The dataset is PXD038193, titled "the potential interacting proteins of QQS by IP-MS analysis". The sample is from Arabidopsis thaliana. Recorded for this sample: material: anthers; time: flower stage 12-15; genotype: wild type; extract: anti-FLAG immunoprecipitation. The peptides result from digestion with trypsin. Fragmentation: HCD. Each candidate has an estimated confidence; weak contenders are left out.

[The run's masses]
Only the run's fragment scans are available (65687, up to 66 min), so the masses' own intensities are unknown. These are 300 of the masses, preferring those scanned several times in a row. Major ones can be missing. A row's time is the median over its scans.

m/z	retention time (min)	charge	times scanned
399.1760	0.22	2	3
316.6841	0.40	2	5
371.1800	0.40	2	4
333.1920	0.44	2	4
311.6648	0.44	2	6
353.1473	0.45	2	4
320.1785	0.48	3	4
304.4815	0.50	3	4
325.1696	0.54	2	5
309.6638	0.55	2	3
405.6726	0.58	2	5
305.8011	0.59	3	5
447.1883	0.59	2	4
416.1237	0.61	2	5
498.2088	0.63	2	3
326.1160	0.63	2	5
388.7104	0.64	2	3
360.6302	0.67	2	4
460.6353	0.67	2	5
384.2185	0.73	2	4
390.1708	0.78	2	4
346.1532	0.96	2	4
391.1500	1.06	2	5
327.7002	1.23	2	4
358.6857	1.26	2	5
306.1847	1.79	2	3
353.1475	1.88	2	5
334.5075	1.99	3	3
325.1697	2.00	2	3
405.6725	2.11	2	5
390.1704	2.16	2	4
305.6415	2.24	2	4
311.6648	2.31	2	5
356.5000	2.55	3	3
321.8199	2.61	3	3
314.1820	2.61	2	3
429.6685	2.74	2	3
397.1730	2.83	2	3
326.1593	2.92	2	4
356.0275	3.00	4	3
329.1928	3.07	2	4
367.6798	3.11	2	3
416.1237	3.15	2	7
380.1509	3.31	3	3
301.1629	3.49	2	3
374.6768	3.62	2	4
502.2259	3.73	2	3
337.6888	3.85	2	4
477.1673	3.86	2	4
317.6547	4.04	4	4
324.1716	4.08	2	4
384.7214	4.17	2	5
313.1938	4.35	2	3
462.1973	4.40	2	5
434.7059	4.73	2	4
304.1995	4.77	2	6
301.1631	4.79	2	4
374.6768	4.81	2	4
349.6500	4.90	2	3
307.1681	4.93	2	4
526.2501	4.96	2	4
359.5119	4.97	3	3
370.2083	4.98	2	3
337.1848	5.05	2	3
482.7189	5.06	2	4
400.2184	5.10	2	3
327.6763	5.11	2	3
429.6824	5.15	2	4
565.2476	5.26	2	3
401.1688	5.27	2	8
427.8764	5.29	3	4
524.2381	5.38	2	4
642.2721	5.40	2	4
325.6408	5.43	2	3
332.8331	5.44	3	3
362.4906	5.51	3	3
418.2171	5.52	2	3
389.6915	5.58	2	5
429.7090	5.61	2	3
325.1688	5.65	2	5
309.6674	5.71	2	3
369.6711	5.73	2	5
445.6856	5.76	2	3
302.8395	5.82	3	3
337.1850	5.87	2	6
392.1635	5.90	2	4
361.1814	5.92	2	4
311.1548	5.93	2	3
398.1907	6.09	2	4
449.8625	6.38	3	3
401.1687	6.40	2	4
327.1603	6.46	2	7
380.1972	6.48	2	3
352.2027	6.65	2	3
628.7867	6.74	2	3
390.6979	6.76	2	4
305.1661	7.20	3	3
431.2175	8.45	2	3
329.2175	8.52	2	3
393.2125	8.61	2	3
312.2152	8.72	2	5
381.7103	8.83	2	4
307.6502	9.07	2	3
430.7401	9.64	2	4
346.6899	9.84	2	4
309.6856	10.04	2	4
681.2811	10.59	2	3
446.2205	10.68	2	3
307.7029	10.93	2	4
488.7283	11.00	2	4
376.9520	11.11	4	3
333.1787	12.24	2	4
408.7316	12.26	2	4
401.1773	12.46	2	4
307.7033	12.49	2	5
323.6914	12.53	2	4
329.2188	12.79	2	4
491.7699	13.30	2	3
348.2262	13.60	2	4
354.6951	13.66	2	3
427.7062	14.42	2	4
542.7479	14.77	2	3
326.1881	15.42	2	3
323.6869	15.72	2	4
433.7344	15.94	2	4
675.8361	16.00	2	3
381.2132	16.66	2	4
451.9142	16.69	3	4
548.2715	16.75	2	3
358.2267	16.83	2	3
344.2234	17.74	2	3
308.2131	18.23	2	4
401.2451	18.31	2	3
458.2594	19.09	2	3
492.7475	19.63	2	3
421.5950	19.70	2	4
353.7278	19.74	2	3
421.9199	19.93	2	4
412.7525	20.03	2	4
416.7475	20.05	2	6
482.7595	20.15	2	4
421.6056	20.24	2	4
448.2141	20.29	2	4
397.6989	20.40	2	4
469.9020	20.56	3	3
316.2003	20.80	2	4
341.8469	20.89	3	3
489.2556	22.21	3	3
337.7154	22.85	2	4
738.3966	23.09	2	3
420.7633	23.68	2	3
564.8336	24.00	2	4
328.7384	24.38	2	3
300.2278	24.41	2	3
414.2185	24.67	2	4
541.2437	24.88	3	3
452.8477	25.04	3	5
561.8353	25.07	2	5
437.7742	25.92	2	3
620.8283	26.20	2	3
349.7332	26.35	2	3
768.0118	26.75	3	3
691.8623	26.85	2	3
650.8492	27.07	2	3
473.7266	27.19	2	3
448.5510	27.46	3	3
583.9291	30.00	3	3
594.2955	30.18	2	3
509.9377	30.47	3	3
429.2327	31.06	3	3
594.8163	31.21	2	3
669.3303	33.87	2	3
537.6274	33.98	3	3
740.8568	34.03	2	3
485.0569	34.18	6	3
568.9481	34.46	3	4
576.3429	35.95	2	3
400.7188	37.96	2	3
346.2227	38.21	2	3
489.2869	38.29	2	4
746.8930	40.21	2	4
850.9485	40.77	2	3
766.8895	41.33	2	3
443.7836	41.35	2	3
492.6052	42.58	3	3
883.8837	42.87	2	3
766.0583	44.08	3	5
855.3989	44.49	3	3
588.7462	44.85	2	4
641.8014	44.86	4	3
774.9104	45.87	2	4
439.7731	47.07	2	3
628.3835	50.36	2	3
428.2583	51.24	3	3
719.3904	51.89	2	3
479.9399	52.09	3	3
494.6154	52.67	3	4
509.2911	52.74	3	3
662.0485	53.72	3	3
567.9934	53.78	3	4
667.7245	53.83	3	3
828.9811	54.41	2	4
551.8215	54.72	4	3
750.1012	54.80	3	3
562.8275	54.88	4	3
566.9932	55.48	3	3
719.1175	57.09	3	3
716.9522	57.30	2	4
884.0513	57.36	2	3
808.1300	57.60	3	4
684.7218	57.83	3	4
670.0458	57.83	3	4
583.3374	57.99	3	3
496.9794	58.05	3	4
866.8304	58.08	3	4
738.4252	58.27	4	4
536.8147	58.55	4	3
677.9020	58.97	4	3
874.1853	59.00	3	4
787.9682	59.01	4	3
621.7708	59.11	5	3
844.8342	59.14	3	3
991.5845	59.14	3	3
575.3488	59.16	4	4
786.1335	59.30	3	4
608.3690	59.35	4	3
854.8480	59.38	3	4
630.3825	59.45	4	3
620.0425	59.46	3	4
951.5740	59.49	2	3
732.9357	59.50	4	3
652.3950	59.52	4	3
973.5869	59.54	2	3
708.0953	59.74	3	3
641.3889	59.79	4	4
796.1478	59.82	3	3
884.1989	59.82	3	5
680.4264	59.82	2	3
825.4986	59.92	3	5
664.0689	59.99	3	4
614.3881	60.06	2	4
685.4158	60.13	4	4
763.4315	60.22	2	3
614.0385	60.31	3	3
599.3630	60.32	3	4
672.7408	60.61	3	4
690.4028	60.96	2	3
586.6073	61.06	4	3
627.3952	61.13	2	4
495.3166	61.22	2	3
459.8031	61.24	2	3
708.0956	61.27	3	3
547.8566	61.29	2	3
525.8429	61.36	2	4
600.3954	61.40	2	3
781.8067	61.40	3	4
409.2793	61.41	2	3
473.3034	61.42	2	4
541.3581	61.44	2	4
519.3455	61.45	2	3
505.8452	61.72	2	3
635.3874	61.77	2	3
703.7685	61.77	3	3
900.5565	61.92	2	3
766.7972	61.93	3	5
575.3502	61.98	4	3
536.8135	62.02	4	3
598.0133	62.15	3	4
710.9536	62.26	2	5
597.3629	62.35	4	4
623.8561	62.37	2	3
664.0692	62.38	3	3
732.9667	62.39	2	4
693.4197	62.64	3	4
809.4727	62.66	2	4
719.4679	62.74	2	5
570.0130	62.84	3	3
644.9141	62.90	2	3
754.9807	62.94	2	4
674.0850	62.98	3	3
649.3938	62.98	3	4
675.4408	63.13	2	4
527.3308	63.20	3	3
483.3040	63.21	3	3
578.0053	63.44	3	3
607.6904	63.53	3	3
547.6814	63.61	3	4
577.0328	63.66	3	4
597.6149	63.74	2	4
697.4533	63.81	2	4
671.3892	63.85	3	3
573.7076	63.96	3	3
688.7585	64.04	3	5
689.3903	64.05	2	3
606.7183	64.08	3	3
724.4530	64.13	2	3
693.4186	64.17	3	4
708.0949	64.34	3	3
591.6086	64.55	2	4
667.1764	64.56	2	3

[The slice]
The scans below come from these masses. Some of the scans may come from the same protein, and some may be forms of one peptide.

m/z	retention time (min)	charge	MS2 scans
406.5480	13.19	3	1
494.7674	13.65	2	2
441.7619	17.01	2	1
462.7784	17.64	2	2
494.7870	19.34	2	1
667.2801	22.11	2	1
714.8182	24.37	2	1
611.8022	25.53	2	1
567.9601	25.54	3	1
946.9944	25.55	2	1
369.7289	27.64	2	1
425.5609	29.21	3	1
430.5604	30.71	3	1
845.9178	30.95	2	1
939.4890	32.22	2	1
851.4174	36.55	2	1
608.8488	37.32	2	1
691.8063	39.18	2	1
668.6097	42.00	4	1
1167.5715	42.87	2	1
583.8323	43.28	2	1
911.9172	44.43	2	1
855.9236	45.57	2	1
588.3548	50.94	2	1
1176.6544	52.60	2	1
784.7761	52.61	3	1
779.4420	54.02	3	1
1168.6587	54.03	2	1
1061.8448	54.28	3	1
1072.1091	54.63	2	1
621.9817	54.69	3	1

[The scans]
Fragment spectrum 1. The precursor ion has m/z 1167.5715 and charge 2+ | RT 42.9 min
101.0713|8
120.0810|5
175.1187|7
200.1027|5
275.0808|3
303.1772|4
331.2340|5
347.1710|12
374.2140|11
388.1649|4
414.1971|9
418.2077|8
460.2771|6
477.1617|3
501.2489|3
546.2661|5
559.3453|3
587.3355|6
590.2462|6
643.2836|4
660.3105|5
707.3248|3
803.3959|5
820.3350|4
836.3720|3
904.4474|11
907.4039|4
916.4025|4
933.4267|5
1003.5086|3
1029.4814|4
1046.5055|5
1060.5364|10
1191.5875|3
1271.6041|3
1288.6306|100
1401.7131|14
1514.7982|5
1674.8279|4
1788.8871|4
Candidates, best first:
1. FAQAQNC[+57.0215]LLPMGVTSENVAQR | 0.99
From: 3-ketoacyl-CoA thiolase 2, peroxisomal (PED1, Q56WD9)
Annotation: {"y1": 175.1187, "y2": 303.1772, "y3": 374.2140, "y7": 803.3959, "y8": 904.4474, "y9": 1003.5086, "y10": 1060.5364, "y11": 1191.5875, "y12": 1288.6306, "y13": 1401.7131, "y14": 1514.7982, "y15": 1674.8279, "b3": 347.1710, "b4": 418.2077, "b5": 546.2661, "b6": 660.3105, "b7": 820.3350, "b8": 933.4267, "b9": 1046.5055, "y12-NH3": 1271.6041, "b6-NH3": 643.2836, "b8-NH3": 916.4025, "b9-NH3": 1029.4814, "internal AQ": 200.1027, "internal NC[+57.0215]": 275.0808, "internal NC[+57.0215]L": 388.1649, "internal ENVA": 414.1971, "internal NC[+57.0215]LL": 501.2489, "imm Q": 101.0713, "imm F": 120.0810}

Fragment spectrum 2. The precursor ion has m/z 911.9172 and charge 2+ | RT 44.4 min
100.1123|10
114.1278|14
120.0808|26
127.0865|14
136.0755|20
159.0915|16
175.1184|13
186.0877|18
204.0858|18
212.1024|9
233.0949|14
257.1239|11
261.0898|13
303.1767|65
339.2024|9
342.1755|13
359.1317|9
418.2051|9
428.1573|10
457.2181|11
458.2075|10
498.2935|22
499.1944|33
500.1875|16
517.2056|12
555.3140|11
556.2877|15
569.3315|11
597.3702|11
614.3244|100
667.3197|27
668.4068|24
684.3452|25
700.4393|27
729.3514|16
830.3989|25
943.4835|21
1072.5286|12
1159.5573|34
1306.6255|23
Candidates, best first:
1. EMANAFSELTDPVDQR | 0.99
From: Lysine--tRNA ligase, chloroplastic/mitochondrial (OVA5, Q9LJE2)
Annotation: {"y1": 175.1184, "y2": 303.1767, "y3": 418.2051, "y5": 614.3244, "y6": 729.3514, "y7": 830.3989, "y8": 943.4835, "y9": 1072.5286, "y10": 1159.5573, "y11": 1306.6255, "b2": 261.0898, "b5": 517.2056, "b4-H2O": 428.1573, "b5-H2O": 499.1944, "a2": 233.0949, "internal AN": 186.0877, "internal ANA": 257.1239, "imm F": 120.0808}

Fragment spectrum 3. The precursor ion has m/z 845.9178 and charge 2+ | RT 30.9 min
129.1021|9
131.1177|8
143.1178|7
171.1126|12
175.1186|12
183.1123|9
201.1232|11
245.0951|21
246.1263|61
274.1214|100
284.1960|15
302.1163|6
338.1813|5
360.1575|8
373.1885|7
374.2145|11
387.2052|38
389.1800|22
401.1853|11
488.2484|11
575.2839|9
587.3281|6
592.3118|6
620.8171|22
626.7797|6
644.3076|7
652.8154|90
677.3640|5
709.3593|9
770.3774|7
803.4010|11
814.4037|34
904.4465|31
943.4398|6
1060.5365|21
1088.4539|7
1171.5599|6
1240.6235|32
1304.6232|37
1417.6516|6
Relative to scan 1, this peptide measures about 643.31 Da lighter. Recurring here: scan 1's y1, y3, y7, y8 and y10.
Candidates, best first:
1. C[+57.0215]LLPM[+15.9949]GVTSENVAQR | 0.99
From: 3-ketoacyl-CoA thiolase 2, peroxisomal (PED1, Q56WD9)
Annotation: {"y1": 175.1186, "y3": 374.2145, "y5": 587.3281, "y7": 803.4010, "y8": 904.4465, "y10": 1060.5365, "y12": 1304.6232, "y12^2": 652.8154, "y13^2": 709.3593, "b2": 274.1214, "b3": 387.2052, "y12-CH4SO": 1240.6235, "y12-CH4SO^2": 620.8171, "y12-NH3^2": 644.3076, "a2": 246.1263, "internal VA-CO": 143.1178, "internal VA": 171.1126, "internal VT-H2O": 183.1123, "internal VT": 201.1232, "internal PM[+15.9949]": 245.0951, "internal PM[+15.9949]G": 302.1163, "internal PM[+15.9949]GV": 401.1853}

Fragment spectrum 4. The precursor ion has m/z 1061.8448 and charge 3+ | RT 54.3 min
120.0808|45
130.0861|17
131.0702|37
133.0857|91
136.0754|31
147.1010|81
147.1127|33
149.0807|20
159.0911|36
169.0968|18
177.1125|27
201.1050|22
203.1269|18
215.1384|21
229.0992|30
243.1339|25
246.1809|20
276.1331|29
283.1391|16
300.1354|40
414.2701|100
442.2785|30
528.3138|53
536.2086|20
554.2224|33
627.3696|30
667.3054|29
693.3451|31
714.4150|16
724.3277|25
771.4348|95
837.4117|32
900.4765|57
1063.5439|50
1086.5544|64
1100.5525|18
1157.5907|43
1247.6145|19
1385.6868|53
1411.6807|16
Candidates, best first:
1. AGFYDIGIGAGLESMTTNPMAWEGSVNPAVK | 0.99
From: 3-ketoacyl-CoA thiolase 2, peroxisomal (PED1, Q56WD9)
Annotation: {"y1": 147.1127, "y2": 246.1809, "y4": 414.2701, "y5": 528.3138, "y7": 714.4150, "y8": 771.4348, "y9": 900.4765, "y10": 1086.5544, "y11": 1157.5907, "y13": 1385.6868, "y13^2": 693.3451, "b3": 276.1331, "b5": 554.2224, "b6": 667.3054, "b7": 724.3277, "b8": 837.4117, "y1-NH3": 130.0861, "b5-H2O": 536.2086, "internal PA": 169.0968, "internal PM-CO": 201.1050, "internal LE-CO": 215.1384, "internal PM": 229.0992, "internal LE": 243.1339, "internal NPA": 283.1391, "internal PMA": 300.1354, "imm F": 120.0808, "imm Y": 136.0754, "imm W": 159.0911}

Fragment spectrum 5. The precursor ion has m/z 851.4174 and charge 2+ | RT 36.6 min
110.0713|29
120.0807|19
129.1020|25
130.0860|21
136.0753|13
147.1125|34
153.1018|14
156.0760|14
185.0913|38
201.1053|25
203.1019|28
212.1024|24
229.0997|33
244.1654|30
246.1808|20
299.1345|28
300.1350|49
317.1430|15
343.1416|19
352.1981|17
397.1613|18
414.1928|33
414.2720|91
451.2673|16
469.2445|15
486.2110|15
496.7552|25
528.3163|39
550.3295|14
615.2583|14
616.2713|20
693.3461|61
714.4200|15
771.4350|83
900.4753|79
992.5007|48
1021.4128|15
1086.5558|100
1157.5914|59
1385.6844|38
Relative to scan 4, the neutral mass is about 1481.69 Da lighter. Shared peaks include that scan's y5, y7, y8, y9, y10, y11, y13 and y13^2.
Candidates, best first:
1. TTNPMAWEGSVNPAVK | 0.99
From: 3-ketoacyl-CoA thiolase 2, peroxisomal (PED1, Q56WD9)
Annotation: {"y1": 147.1125, "y2": 246.1808, "y4": 414.2720, "y5": 528.3163, "y7": 714.4200, "y8": 771.4350, "y9": 900.4753, "y10": 1086.5558, "y11": 1157.5914, "y13": 1385.6844, "y13^2": 693.3461, "b2": 203.1019, "b3": 317.1430, "b4": 414.1928, "b6": 616.2713, "y1-H2O": 129.1020, "y1-NH3": 130.0860, "b2-H2O": 185.0913, "b3-H2O": 299.1345, "internal PM-CO": 201.1053, "internal NP": 212.1024, "internal PM": 229.0997, "internal PMA": 300.1350, "internal NPM": 343.1416, "internal PMAWE": 615.2583}

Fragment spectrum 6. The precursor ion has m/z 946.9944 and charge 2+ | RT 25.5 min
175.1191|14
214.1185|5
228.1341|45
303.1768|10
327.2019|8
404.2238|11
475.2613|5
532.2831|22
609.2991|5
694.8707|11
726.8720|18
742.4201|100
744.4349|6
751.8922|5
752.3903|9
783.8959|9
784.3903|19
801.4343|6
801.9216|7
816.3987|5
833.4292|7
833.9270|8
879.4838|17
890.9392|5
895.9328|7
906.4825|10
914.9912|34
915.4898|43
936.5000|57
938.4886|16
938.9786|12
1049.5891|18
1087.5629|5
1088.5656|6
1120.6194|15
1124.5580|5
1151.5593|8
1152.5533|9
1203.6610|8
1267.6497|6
Candidates, best first:
1. INVNGGAM[+15.9949]AIGHPLGATGAR | 0.99
From: 3-ketoacyl-CoA thiolase 2, peroxisomal (PED1, Q56WD9)
Annotation: {"y1": 175.1191, "y3": 303.1768, "y4": 404.2238, "y5": 475.2613, "y6": 532.2831, "y8": 742.4201, "y9": 879.4838, "y10": 936.5000, "y11": 1049.5891, "y12": 1120.6194, "y13": 1267.6497, "y16^2": 726.8720, "y17^2": 783.8959, "y18^2": 833.4292, "b2": 228.1341, "b3": 327.2019, "b12": 1151.5593, "y13-CH4SO": 1203.6610, "y16-CH4SO^2": 694.8707, "y17-CH4SO^2": 751.8922, "b7-NH3": 609.2991, "b12-CH4SO": 1087.5629, "prec-CH4SO^2": 914.9912, "internal NV": 214.1185, "y18^2 M+1": 833.9270, "prec-CH4SO^2 M+1": 915.4898, "b12-CH4SO M+1": 1088.5656, "b12 M+1": 1152.5533}

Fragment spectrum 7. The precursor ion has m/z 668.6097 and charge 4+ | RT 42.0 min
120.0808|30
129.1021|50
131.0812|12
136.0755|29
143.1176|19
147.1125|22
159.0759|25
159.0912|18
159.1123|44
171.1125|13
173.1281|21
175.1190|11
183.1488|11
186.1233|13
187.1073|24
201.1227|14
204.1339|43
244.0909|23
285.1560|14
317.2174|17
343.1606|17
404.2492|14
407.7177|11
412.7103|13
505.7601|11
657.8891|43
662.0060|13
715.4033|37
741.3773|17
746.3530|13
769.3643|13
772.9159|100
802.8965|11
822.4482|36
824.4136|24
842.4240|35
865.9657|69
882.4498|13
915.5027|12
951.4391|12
Candidates, best first:
1. TGDEKPITVSVDDGIRPTTTLASLGK | 0.90
From: 3-ketoacyl-CoA thiolase 2, peroxisomal (PED1, Q56WD9)
Annotation: {"y1": 147.1125, "y2": 204.1339, "y3": 317.2174, "y3^2": 159.1123, "y4": 404.2492, "y13^2": 657.8891, "y14^2": 715.4033, "y15^2": 772.9159, "y16^2": 822.4482, "y17^2": 865.9657, "y18^2": 915.5027, "b2": 159.0759, "b7": 741.3773, "b8": 842.4240, "y1-H2O": 129.1021, "y2-H2O": 186.1233, "y2-NH3": 187.1073, "b8-H2O": 824.4136, "b8-H2O^2": 412.7103, "b10-H2O^2": 505.7601, "b17-NH3^2": 882.4498, "a2": 131.0812, "internal GI-CO": 143.1176, "internal GI": 171.1125, "internal TV-CO": 173.1281, "internal TV": 201.1227}

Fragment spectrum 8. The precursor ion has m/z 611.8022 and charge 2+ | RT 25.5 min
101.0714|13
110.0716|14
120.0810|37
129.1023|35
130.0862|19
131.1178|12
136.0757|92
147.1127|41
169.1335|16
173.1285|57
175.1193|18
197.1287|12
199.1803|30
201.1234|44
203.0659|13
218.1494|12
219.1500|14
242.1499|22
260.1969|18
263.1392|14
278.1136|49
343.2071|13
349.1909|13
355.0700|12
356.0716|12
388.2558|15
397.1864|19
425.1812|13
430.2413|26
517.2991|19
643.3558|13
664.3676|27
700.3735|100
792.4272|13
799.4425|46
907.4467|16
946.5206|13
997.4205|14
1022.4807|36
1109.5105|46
Candidates, best first:
1. LSDDQFEQLK | 0.99
From: Lysine--tRNA ligase, chloroplastic/mitochondrial (OVA5, Q9LJE2)
Annotation: {"y1": 147.1127, "y2": 260.1969, "y3": 388.2558, "y4": 517.2991, "y5": 664.3676, "y6": 792.4272, "y7": 907.4467, "y8": 1022.4807, "y9": 1109.5105, "b2": 201.1234, "y1-H2O": 129.1023, "y1-NH3": 130.0862, "a2": 173.1285, "imm Q": 101.0714, "imm F": 120.0810}

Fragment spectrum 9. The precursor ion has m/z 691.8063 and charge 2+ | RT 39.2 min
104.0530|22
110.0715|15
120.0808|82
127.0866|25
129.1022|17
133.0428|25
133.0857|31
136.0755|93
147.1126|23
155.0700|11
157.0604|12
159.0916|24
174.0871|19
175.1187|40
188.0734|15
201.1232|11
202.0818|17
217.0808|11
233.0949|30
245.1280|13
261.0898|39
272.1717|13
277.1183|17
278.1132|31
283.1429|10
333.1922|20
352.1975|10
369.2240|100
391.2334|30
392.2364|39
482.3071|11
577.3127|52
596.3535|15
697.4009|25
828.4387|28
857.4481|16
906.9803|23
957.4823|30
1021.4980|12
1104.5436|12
Candidates, best first:
1. NSC[+57.0215]SEIDPFWK | 0.99
From: Auxin transport protein BIG (BIG, Q9SRU2)
Annotation: {"y1": 147.1126, "y2": 333.1922, "y4": 577.3127, "y8": 1021.4980, "b2": 202.0818, "y1-H2O": 129.1022, "a2": 174.0871, "imm F": 120.0808, "imm C(cam)": 133.0428, "imm W": 159.0916}
Looks chimeric with: GGYFEMTNLPPR (2+), giving y1 175.1187, y2 272.1717, b3 278.1132, y3 369.2240, y4 482.3071, y5 596.3535, y6 697.4009, y7 828.4387, y8 957.4823, y9 1104.5436

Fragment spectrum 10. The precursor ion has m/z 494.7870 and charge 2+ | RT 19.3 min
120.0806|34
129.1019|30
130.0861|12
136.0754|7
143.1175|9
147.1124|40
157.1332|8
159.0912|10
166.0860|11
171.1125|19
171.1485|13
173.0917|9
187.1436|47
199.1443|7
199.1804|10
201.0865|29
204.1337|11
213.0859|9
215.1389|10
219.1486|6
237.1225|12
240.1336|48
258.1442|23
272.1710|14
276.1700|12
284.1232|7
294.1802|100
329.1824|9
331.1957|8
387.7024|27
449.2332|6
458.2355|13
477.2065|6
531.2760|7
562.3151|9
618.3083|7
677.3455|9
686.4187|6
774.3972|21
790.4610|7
Candidates, best first:
1. PTTTLASLGK | 0.60
From: 3-ketoacyl-CoA thiolase 2, peroxisomal (PED1, Q56WD9), if the peptide is right
Annotation: {"y1": 147.1124, "y2": 204.1337, "y8": 790.4610, "y1-H2O": 129.1019, "y1-NH3": 130.0861, "a2": 171.1125}

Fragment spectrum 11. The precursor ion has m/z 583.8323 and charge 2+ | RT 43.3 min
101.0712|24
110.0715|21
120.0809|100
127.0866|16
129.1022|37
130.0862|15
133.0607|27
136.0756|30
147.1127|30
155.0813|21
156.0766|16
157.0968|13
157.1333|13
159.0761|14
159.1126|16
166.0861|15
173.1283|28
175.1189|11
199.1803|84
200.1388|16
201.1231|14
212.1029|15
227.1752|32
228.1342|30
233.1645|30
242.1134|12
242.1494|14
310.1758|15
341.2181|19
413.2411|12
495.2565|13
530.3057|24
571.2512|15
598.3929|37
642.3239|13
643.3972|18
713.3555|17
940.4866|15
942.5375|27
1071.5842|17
Candidates, best first:
1. LLNLAFYQGK | 0.99
From: Auxin transport protein BIG (BIG, Q9SRU2)
Annotation: {"y1": 147.1127, "y4": 495.2565, "y5": 642.3239, "y6": 713.3555, "y8": 940.4866, "b2": 227.1752, "b3": 341.2181, "y1-H2O": 129.1022, "y1-NH3": 130.0862, "a2": 199.1803, "imm Q": 101.0712, "imm F": 120.0809, "imm Y": 136.0756}

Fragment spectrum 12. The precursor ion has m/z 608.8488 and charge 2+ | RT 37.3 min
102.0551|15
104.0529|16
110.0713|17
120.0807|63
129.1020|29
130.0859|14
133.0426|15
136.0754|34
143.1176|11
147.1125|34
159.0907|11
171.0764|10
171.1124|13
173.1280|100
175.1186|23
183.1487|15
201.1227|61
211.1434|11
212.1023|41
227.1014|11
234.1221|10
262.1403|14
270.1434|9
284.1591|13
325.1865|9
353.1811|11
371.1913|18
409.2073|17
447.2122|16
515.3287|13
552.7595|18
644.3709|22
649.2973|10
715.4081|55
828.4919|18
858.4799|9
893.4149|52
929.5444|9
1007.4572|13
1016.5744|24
Candidates, best first:
1. SLSTIAEVAVAR | 0.99
From: Auxin transport protein BIG (BIG, Q9SRU2)
Annotation: {"y1": 175.1186, "y5": 515.3287, "y6": 644.3709, "y7": 715.4081, "y8": 828.4919, "y9": 929.5444, "y10": 1016.5744, "b2": 201.1227, "b3-H2O": 270.1434, "b4-H2O": 371.1913, "a2": 173.1280, "imm E": 102.0551}

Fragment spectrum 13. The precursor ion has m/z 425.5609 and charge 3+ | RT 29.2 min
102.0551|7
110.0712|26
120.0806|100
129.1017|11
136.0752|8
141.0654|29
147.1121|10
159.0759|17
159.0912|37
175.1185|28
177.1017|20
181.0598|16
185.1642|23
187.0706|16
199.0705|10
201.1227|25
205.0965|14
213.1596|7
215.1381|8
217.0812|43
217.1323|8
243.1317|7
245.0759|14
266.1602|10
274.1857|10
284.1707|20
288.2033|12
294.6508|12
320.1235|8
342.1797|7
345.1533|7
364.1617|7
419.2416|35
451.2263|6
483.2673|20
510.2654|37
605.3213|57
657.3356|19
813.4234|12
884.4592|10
Candidates, best first:
1. PFVTFHNSLGR | 0.15
2. EELRTRANER isolated at M+1 | 0.10
From: Lysine--tRNA ligase, chloroplastic/mitochondrial (OVA5, Q9LJE2), if the peptide is right
Annotation under the best match: {"y1": 175.1185, "y6^2": 342.1797, "a2": 217.1323, "imm H": 110.0712, "imm F": 120.0806}

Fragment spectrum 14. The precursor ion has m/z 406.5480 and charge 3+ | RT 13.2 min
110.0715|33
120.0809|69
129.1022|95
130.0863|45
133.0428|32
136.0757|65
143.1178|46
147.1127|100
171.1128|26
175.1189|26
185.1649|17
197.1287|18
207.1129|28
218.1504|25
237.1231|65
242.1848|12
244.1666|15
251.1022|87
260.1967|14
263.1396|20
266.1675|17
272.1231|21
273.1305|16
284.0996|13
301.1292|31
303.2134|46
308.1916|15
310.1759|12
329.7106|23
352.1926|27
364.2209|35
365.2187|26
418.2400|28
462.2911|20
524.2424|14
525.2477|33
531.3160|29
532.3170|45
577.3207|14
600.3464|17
Candidates, best first:
1. YHGLTDIDKR | 0.99
From: Lysine--tRNA ligase, chloroplastic/mitochondrial (OVA5, Q9LJE2)
Annotation: {"y1": 175.1189, "y2": 303.2134, "y3": 418.2400, "y4^2": 266.1675, "y9^3": 352.1926, "b2": 301.1292, "imm H": 110.0715, "imm Y": 136.0757}

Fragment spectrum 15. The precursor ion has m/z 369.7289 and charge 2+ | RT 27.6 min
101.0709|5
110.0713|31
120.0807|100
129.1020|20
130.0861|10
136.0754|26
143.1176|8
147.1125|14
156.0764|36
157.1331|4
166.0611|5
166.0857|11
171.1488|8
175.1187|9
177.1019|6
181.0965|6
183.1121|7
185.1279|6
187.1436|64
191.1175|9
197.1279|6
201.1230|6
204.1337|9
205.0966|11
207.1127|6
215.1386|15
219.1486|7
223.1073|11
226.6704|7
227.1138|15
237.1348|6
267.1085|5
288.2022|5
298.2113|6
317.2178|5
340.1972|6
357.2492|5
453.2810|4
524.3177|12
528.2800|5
Candidates, best first:
1. TLALLAH | 0.98
From: Auxin transport protein BIG (BIG, Q9SRU2) (or a close relative)
Annotation: {"y1": 156.0764, "y2": 227.1138, "y3": 340.1972, "y4": 453.2810, "y5": 524.3177, "b2": 215.1386, "b2-H2O": 197.1279, "a2": 187.1436, "internal LAL": 298.2113, "imm H": 110.0713}

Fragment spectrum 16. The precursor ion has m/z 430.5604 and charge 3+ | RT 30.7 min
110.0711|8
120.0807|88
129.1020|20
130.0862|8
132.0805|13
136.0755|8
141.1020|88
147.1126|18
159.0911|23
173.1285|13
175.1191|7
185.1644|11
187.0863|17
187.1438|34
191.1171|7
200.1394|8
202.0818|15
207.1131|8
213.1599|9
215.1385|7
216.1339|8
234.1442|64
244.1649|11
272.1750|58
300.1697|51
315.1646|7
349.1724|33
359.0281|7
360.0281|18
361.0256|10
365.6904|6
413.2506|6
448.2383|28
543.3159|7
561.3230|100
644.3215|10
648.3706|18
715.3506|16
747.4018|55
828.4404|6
Candidates, best first:
1. FSNLIASC[+57.0215]LHK | 0.90
From: Auxin transport protein BIG (BIG, Q9SRU2)
Annotation: {"y1": 147.1126, "y5": 644.3215, "y6": 715.3506, "y7": 828.4404, "y1-H2O": 129.1020, "y1-NH3": 130.0862, "y6-H2O^2": 349.1724, "a2": 207.1131, "internal SNL": 315.1646, "imm H": 110.0711, "imm F": 120.0807}

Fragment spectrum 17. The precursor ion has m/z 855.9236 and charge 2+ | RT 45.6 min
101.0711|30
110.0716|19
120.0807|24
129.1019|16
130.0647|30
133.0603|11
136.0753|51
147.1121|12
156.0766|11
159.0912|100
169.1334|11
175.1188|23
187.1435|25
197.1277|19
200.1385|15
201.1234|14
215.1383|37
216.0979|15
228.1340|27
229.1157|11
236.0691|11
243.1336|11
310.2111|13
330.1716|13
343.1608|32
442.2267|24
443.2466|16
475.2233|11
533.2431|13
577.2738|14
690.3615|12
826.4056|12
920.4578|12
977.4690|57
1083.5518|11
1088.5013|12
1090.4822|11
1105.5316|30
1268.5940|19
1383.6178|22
Candidates, best first:
1. LTIDYQGTEIC[+57.0215]LER | 0.99
From: Lysine--tRNA ligase, chloroplastic/mitochondrial (OVA5, Q9LJE2)
Annotation: {"y1": 175.1188, "y4": 577.2738, "y5": 690.3615, "y7": 920.4578, "y8": 977.4690, "y9": 1105.5316, "y10": 1268.5940, "y11": 1383.6178, "b2": 215.1383, "b4": 443.2466, "y9-NH3": 1088.5013, "b2-H2O": 197.1277, "b3-H2O": 310.2111, "a2": 187.1435, "internal ID-CO": 201.1234, "internal ID": 229.1157, "internal EI": 243.1336, "imm Q": 101.0711, "imm Y": 136.0753}

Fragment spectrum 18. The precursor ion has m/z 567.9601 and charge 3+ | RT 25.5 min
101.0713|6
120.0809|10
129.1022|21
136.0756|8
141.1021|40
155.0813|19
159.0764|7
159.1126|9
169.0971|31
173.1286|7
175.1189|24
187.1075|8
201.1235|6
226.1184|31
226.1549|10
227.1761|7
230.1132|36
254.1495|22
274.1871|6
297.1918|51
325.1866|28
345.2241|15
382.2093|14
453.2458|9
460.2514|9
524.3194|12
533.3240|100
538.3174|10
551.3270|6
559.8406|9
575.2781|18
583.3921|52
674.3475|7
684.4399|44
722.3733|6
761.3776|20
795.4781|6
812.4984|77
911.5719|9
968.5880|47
Candidates, best first:
1. TGDEKPITVSVDDGIR | 0.90
From: 3-ketoacyl-CoA thiolase 2, peroxisomal (PED1, Q56WD9) (or a close relative)
Annotation: {"y1": 175.1189, "y3": 345.2241, "y4": 460.2514, "y5": 575.2781, "y6": 674.3475, "y7": 761.3776, "b2": 159.0764}

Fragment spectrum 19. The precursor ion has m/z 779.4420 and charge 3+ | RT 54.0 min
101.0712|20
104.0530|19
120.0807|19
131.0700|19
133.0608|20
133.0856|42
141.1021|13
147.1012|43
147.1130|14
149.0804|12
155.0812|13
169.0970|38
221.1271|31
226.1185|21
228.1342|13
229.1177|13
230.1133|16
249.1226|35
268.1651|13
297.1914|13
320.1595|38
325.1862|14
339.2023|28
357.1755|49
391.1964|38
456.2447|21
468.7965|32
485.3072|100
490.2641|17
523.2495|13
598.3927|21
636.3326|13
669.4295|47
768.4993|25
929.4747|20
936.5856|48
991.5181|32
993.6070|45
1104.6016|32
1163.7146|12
Candidates, best first:
1. TFAAVGVDPAIMGIGPAVAIPAAVK | 0.99
From: 3-ketoacyl-CoA thiolase 2, peroxisomal (PED1, Q56WD9)
Annotation: {"y1": 147.1130, "y5": 485.3072, "y6": 598.3927, "y7": 669.4295, "y8": 768.4993, "y10": 936.5856, "y10^2": 468.7965, "y11": 993.6070, "y13": 1163.7146, "b2": 249.1226, "b3": 320.1595, "b4": 391.1964, "b5": 490.2641, "b10": 929.4747, "a2": 221.1271, "internal PA-CO": 141.1021, "internal GP": 155.0812, "internal PA": 169.0970, "internal GPA": 226.1185, "internal AVG": 228.1342, "internal IGP": 268.1651, "internal GIGP": 325.1862, "internal IGPA": 339.2023, "imm M": 104.0530, "imm F": 120.0807}

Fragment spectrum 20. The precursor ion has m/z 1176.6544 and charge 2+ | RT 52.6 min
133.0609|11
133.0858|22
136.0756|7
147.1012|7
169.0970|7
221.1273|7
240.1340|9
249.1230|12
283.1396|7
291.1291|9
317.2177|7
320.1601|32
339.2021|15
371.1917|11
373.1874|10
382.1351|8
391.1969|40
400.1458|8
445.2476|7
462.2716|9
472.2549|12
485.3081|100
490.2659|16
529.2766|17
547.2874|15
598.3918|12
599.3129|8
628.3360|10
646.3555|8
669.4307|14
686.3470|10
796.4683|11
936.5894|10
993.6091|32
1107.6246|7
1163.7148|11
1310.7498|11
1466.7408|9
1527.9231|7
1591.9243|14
Relative to scan 19, the neutral mass is about 15.99 Da heavier. The peaks in common include scan 19's b4, b5, y5, y6, y7, y10, y11 and y13.
Candidates, best first:
1. TFAAVGVDPAIM[+15.9949]GIGPAVAIPAAVK | 0.99
From: 3-ketoacyl-CoA thiolase 2, peroxisomal (PED1, Q56WD9)
Annotation: {"y3": 317.2177, "y5": 485.3081, "y6": 598.3918, "y7": 669.4307, "y10": 936.5894, "y11": 993.6091, "y13": 1163.7148, "y14": 1310.7498, "y17": 1591.9243, "y17^2": 796.4683, "b2": 249.1230, "b3": 320.1601, "b4": 391.1969, "b5": 490.2659, "b6": 547.2874, "b7": 646.3555, "y17-CH4SO": 1527.9231, "b4-H2O": 373.1874, "b5-H2O": 472.2549, "b6-H2O": 529.2766, "a2": 221.1273, "a5": 462.2716, "internal PA": 169.0970, "internal PAA": 240.1340, "internal IGPA": 339.2021, "internal VGVD": 371.1917}

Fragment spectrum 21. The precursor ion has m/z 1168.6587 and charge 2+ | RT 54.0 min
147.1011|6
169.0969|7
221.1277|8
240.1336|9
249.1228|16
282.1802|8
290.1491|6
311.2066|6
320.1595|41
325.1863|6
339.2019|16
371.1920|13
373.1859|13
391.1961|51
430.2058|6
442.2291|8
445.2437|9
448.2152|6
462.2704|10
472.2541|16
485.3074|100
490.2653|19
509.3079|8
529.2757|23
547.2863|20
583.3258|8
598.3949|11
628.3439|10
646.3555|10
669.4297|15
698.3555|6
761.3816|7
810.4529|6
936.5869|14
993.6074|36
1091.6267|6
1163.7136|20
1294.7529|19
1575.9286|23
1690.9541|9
Same neutral mass as scan 19, in a different charge state and at about the same time. The peaks in common include that scan's b4, b5, y5, y6, y7, y10, y11 and y13.
Candidates, best first:
1. TFAAVGVDPAIMGIGPAVAIPAAVK | 0.99
From: 3-ketoacyl-CoA thiolase 2, peroxisomal (PED1, Q56WD9)
Annotation: {"y5": 485.3074, "y6": 598.3949, "y7": 669.4297, "y10": 936.5869, "y11": 993.6074, "y13": 1163.7136, "y14": 1294.7529, "y17": 1575.9286, "y18": 1690.9541, "b2": 249.1228, "b3": 320.1595, "b4": 391.1961, "b5": 490.2653, "b6": 547.2863, "b7": 646.3555, "b8": 761.3816, "b4-H2O": 373.1859, "b5-H2O": 472.2541, "b6-H2O": 529.2757, "b7-H2O": 628.3439, "a2": 221.1277, "a5": 462.2704, "internal PA": 169.0969, "internal PAA": 240.1336, "internal PAI": 282.1802, "internal FAA": 290.1491, "internal GIGP": 325.1863, "internal IGPA": 339.2019, "internal VGVD": 371.1920, "internal PAIMGI": 583.3258}

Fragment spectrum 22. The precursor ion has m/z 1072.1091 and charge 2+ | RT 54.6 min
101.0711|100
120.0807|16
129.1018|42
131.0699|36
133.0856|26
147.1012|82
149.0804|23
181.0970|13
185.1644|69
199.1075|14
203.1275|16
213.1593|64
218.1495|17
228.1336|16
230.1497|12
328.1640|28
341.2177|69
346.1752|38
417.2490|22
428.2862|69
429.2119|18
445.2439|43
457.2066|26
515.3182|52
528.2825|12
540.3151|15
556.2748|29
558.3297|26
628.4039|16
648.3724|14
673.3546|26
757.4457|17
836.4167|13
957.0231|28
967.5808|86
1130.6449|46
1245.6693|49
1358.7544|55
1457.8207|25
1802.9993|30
Candidates, best first:
1. LVQPTFVLDYPIEISPLAK | 0.99
From: Lysine--tRNA ligase, chloroplastic/mitochondrial (OVA5, Q9LJE2)
Annotation: {"y2": 218.1495, "y4": 428.2862, "y5": 515.3182, "y6": 628.4039, "y7": 757.4457, "y9": 967.5808, "y10": 1130.6449, "y11": 1245.6693, "y12": 1358.7544, "y13": 1457.8207, "y16": 1802.9993, "b2": 213.1593, "b3": 341.2177, "y1-H2O": 129.1018, "y17-H2O^2": 957.0231, "a2": 185.1644, "internal PT-H2O": 181.0970, "internal PT": 199.1075, "internal VQ": 228.1336, "internal PTF-H2O": 328.1640, "internal PTF": 346.1752, "internal PTFV": 445.2439, "internal PTFVL": 558.3297, "internal PTFVLD": 673.3546, "imm Q": 101.0711, "imm F": 120.0807}

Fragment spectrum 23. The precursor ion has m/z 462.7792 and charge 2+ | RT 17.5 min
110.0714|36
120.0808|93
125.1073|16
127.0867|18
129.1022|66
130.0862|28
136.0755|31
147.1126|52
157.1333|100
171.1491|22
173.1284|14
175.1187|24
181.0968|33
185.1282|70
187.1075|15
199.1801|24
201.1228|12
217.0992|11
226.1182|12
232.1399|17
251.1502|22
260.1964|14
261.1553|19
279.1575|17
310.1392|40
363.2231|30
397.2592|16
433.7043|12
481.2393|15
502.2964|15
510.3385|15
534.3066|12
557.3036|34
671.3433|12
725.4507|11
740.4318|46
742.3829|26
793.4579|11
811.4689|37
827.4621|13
Candidates, best first:
1. IATELHLK | 0.99
From: Lysine--tRNA ligase, chloroplastic/mitochondrial (OVA5, Q9LJE2)
Annotation: {"y1": 147.1126, "y2": 260.1964, "y3": 397.2592, "y4": 510.3385, "y6": 740.4318, "y7": 811.4689, "b2": 185.1282, "y1-H2O": 129.1022, "y1-NH3": 130.0862, "y7-H2O": 793.4579, "a2": 157.1333, "internal TELH": 481.2393, "imm H": 110.0714}

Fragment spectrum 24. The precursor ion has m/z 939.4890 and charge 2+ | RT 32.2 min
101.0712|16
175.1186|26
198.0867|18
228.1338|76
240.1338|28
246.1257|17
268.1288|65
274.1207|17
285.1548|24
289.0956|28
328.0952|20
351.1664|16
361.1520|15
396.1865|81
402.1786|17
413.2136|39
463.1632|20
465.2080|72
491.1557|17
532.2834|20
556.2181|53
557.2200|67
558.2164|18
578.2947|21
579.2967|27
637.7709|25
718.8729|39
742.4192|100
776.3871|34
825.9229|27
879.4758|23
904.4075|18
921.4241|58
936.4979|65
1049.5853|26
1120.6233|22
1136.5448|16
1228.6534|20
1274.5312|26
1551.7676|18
Against scan 6, the neutral mass is about 15.01 Da lighter. Shared peaks include scan 6's b2, y1, y6, y8, y9, y10, y11 and y12. Moved by the same mass, divided by the ion's charge: that scan's b12 to 1136.5448, y17^2 to 776.3871, y18^2 to 825.9229.
Candidates, best first:
1. INVN[+0.9840]GGAMAIGHPLGATGAR | 0.98
From: 3-ketoacyl-CoA thiolase 2, peroxisomal (PED1, Q56WD9)
Annotation: {"y1": 175.1186, "y6": 532.2834, "y8": 742.4192, "y9": 879.4758, "y10": 936.4979, "y11": 1049.5853, "y12": 1120.6233, "y16^2": 718.8729, "y17": 1551.7676, "y17^2": 776.3871, "y18^2": 825.9229, "b2": 228.1338, "b12": 1136.5448, "internal AMA": 274.1207}

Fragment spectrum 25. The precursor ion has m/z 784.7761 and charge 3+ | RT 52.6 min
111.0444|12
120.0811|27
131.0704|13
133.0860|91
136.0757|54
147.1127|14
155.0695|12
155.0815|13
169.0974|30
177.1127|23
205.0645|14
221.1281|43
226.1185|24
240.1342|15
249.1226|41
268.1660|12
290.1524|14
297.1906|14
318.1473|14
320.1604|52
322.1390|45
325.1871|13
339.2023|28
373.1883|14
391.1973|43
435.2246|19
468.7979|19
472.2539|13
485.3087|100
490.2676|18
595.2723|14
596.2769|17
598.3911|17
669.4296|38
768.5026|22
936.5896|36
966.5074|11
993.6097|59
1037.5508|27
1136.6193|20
The same neutral mass as scan 20, at another charge and at about the same time. Recurring here: that scan's b3, b4, b5, y5, y6, y7, y10 and y11.
Candidates, best first:
1. TFAAVGVDPAIM[+15.9949]GIGPAVAIPAAVK | 0.90
From: 3-ketoacyl-CoA thiolase 2, peroxisomal (PED1, Q56WD9)
Annotation: {"y1": 147.1127, "y5": 485.3087, "y6": 598.3911, "y7": 669.4296, "y8": 768.5026, "y10": 936.5896, "y10^2": 468.7979, "y11": 993.6097, "b2": 249.1226, "b3": 320.1604, "b4": 391.1973, "b5": 490.2676, "b4-H2O": 373.1883, "b5-H2O": 472.2539, "a2": 221.1281, "internal GP": 155.0815, "internal PA": 169.0974, "internal M[+15.9949]G": 205.0645, "internal GPA": 226.1185, "internal PAA": 240.1342, "internal IGP": 268.1660, "internal FAA": 290.1524, "internal IM[+15.9949]G": 318.1473, "internal GIGP": 325.1871, "internal IGPA": 339.2023, "imm F": 120.0811}

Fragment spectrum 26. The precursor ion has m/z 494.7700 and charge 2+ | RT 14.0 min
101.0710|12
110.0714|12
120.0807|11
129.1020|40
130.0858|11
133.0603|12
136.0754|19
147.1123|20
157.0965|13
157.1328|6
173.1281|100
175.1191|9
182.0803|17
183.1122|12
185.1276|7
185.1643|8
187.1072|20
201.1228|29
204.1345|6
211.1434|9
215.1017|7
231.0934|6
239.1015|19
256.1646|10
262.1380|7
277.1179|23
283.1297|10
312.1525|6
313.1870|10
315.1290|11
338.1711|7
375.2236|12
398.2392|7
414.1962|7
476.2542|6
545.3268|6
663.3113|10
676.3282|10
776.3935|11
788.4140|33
Candidates, best first:
1. TVDQAVLDK | 0.99
From: Auxin transport protein BIG (BIG, Q9SRU2)
Annotation: {"y1": 147.1123, "y2": 262.1380, "y3": 375.2236, "y5": 545.3268, "y7": 788.4140, "b2": 201.1228, "y1-H2O": 129.1020, "y1-NH3": 130.0858, "b2-H2O": 183.1122, "a2": 173.1281, "internal DQA": 315.1290, "internal VDQA": 414.1962, "imm Q": 101.0710}

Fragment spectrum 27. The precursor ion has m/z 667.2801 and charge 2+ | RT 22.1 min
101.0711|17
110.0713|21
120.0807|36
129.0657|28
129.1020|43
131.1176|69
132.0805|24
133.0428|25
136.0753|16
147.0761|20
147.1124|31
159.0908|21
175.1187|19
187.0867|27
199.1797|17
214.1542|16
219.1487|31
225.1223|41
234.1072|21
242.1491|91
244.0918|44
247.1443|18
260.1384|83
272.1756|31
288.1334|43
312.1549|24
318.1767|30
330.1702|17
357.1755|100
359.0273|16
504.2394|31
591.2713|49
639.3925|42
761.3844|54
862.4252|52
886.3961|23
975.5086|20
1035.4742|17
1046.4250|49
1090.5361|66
Candidates, best first:
1. TWC[+57.0215]SYC[+57.0215]TEVK | 0.90
From: Glutaredoxin-C5, chloroplastic (GRXC5, Q8GWS0)
Annotation: {"y1": 147.1124, "y7": 886.3961, "y8": 1046.4250, "b2": 288.1334, "y1-H2O": 129.1020, "a2": 260.1384, "imm C(cam)": 133.0428, "imm Y": 136.0753, "imm W": 159.0908}
Looks chimeric with: IQDLTGLSGEGNK (2+), giving b2 242.1491, y3 318.1767, b3 357.1755, y5 504.2394, y6 591.2713, y9 862.4252, y10 975.5086, y11 1090.5361

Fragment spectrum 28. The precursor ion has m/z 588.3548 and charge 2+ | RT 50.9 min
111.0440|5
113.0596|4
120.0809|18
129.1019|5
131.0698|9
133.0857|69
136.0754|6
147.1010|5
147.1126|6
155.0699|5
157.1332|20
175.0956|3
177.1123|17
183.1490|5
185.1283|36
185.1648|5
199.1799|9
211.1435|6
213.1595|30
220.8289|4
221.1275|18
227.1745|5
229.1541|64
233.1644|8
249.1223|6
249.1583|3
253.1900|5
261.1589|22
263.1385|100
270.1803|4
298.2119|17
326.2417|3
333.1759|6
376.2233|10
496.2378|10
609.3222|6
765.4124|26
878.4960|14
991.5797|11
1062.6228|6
Candidates, best first:
1. IALLGVLYGEK | 0.99
From: Auxin transport protein BIG (BIG, Q9SRU2)
Annotation: {"y1": 147.1126, "y3": 333.1759, "y4": 496.2378, "y5": 609.3222, "y7": 765.4124, "y8": 878.4960, "y9": 991.5797, "y10": 1062.6228, "b2": 185.1283, "b3": 298.2119, "y1-H2O": 129.1019, "a2": 157.1332, "internal LGV": 270.1803, "internal VLY": 376.2233, "imm Y": 136.0754}

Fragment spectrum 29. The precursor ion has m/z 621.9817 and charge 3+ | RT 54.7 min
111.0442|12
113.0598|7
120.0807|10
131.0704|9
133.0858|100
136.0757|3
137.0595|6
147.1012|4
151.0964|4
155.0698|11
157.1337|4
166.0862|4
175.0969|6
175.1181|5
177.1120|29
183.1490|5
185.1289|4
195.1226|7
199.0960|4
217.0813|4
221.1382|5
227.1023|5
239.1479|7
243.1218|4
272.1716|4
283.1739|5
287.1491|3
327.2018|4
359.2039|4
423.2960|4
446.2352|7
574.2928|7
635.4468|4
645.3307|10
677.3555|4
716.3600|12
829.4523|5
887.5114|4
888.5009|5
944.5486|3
Candidates, best first:
1. SEMC[+57.0215]TLISLLAAQSSPR | 0.99
From: Auxin transport protein BIG (BIG, Q9SRU2)
Annotation: {"y1": 175.1181, "y2": 272.1716, "y3": 359.2039, "y4": 446.2352, "y5": 574.2928, "y6": 645.3307, "y8": 829.4523, "b2": 217.0813}

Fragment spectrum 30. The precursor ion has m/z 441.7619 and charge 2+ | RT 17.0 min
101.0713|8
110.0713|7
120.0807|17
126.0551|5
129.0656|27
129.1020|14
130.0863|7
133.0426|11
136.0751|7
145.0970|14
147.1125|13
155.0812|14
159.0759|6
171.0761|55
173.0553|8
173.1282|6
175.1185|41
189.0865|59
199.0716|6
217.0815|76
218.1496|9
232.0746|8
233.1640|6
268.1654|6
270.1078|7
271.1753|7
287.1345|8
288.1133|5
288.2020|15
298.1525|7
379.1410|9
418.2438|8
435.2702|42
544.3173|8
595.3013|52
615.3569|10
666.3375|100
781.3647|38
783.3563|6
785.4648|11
Candidates, best first:
1. PGLAGAQLR | 0.90
From: Auxin transport protein BIG (BIG, Q9SRU2)
Annotation: {"y1": 175.1185, "y2": 288.2020, "y5": 544.3173, "y6": 615.3569, "y8": 785.4648, "b2": 155.0812, "b3": 268.1654, "y2-NH3": 271.1753, "imm Q": 101.0713}

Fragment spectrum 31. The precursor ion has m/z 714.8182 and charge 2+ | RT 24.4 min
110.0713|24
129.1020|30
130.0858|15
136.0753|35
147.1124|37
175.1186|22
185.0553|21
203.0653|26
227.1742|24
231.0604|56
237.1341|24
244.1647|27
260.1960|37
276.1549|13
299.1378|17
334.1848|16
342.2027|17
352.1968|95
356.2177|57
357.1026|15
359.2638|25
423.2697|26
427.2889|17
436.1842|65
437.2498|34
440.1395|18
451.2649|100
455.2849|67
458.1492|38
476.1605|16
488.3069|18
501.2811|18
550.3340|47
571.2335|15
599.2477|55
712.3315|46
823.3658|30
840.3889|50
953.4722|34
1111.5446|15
Candidates, best first:
1. DDSGTIQLYC[+57.0215]EK | 0.99
From: Lysine--tRNA ligase, chloroplastic/mitochondrial (OVA5, Q9LJE2)
Annotation: {"y1": 147.1124, "y2": 276.1549, "y3": 436.1842, "y4": 599.2477, "y5": 712.3315, "y6": 840.3889, "y7": 953.4722, "y9": 1111.5446, "b2": 231.0604, "b5": 476.1605, "y1-H2O": 129.1020, "y1-NH3": 130.0858, "y6-NH3": 823.3658, "b4-H2O": 357.1026, "b5-H2O": 458.1492, "b6-H2O": 571.2335, "a2": 203.0653, "imm Y": 136.0753}

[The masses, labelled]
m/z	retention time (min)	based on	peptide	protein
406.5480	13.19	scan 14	YHGLTDIDKR	OVA5
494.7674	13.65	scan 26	TVDQAVLDK	BIG
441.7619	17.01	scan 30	PGLAGAQLR	BIG
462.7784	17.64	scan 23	IATELHLK	OVA5
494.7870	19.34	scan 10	PTTTLASLGK (uncertain)	PED1, if the peptide is right
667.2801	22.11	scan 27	TWC[+57.0215]SYC[+57.0215]TEVK	GRXC5
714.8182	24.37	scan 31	DDSGTIQLYC[+57.0215]EK	OVA5
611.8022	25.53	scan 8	LSDDQFEQLK	OVA5
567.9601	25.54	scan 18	TGDEKPITVSVDDGIR	PED1 (or a close relative)
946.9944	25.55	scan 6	INVNGGAM[+15.9949]AIGHPLGATGAR	PED1
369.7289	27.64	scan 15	TLALLAH	BIG (or a close relative)
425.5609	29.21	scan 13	PFVTFHNSLGR (only a guess)	OVA5, if the peptide is right
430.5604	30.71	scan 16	FSNLIASC[+57.0215]LHK	BIG
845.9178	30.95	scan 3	C[+57.0215]LLPM[+15.9949]GVTSENVAQR	PED1
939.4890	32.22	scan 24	INVN[+0.9840]GGAMAIGHPLGATGAR	PED1
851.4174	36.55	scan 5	TTNPMAWEGSVNPAVK	PED1
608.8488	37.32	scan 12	SLSTIAEVAVAR	BIG
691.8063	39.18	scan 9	NSC[+57.0215]SEIDPFWK	BIG
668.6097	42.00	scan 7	TGDEKPITVSVDDGIRPTTTLASLGK	PED1
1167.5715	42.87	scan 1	FAQAQNC[+57.0215]LLPMGVTSENVAQR	PED1
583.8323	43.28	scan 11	LLNLAFYQGK	BIG
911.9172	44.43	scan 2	EMANAFSELTDPVDQR	OVA5
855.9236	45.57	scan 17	LTIDYQGTEIC[+57.0215]LER	OVA5
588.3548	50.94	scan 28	IALLGVLYGEK	BIG
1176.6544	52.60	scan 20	TFAAVGVDPAIM[+15.9949]GIGPAVAIPAAVK	PED1
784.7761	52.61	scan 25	TFAAVGVDPAIM[+15.9949]GIGPAVAIPAAVK	PED1
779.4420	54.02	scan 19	TFAAVGVDPAIMGIGPAVAIPAAVK	PED1
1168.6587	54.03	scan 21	TFAAVGVDPAIMGIGPAVAIPAAVK	PED1
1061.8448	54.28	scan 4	AGFYDIGIGAGLESMTTNPMAWEGSVNPAVK	PED1
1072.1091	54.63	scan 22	LVQPTFVLDYPIEISPLAK	OVA5
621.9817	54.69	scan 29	SEMC[+57.0215]TLISLLAAQSSPR	BIG

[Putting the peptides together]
- Scans 1, 3, 4, 5, 6, 7, 18, 19, 20, 21, 24 and 25: 8 peptides of 3-ketoacyl-CoA thiolase 2, peroxisomal (PED1, Q56WD9). These scans cover residues 154-184, 186-206, 250-275, 322-346 and 382-401 of its 462 residues. 1 of the peptides could also come from a close relative. Scan 10 may belong here too.
- Scans 2, 8, 14, 17, 22, 23 and 31: 7 peptides of Lysine--tRNA ligase, chloroplastic/mitochondrial (OVA5, Q9LJE2). These scans cover residues 158-169, 172-181, 225-234, 306-313, 377-390, 461-479 and 499-514 of its 602 residues. Scan 13 may belong here too.
- Scans 9, 11, 12, 15, 16, 26, 28, 29 and 30: 9 peptides of Auxin transport protein BIG (BIG, Q9SRU2). These scans cover residues 278-286, 665-671, 677-685, 741-751, 1007-1017, 3080-3091, 3127-3136, 3602-3612 and 3952-3968 of its 5098 residues. 1 of the peptides could also come from a close relative.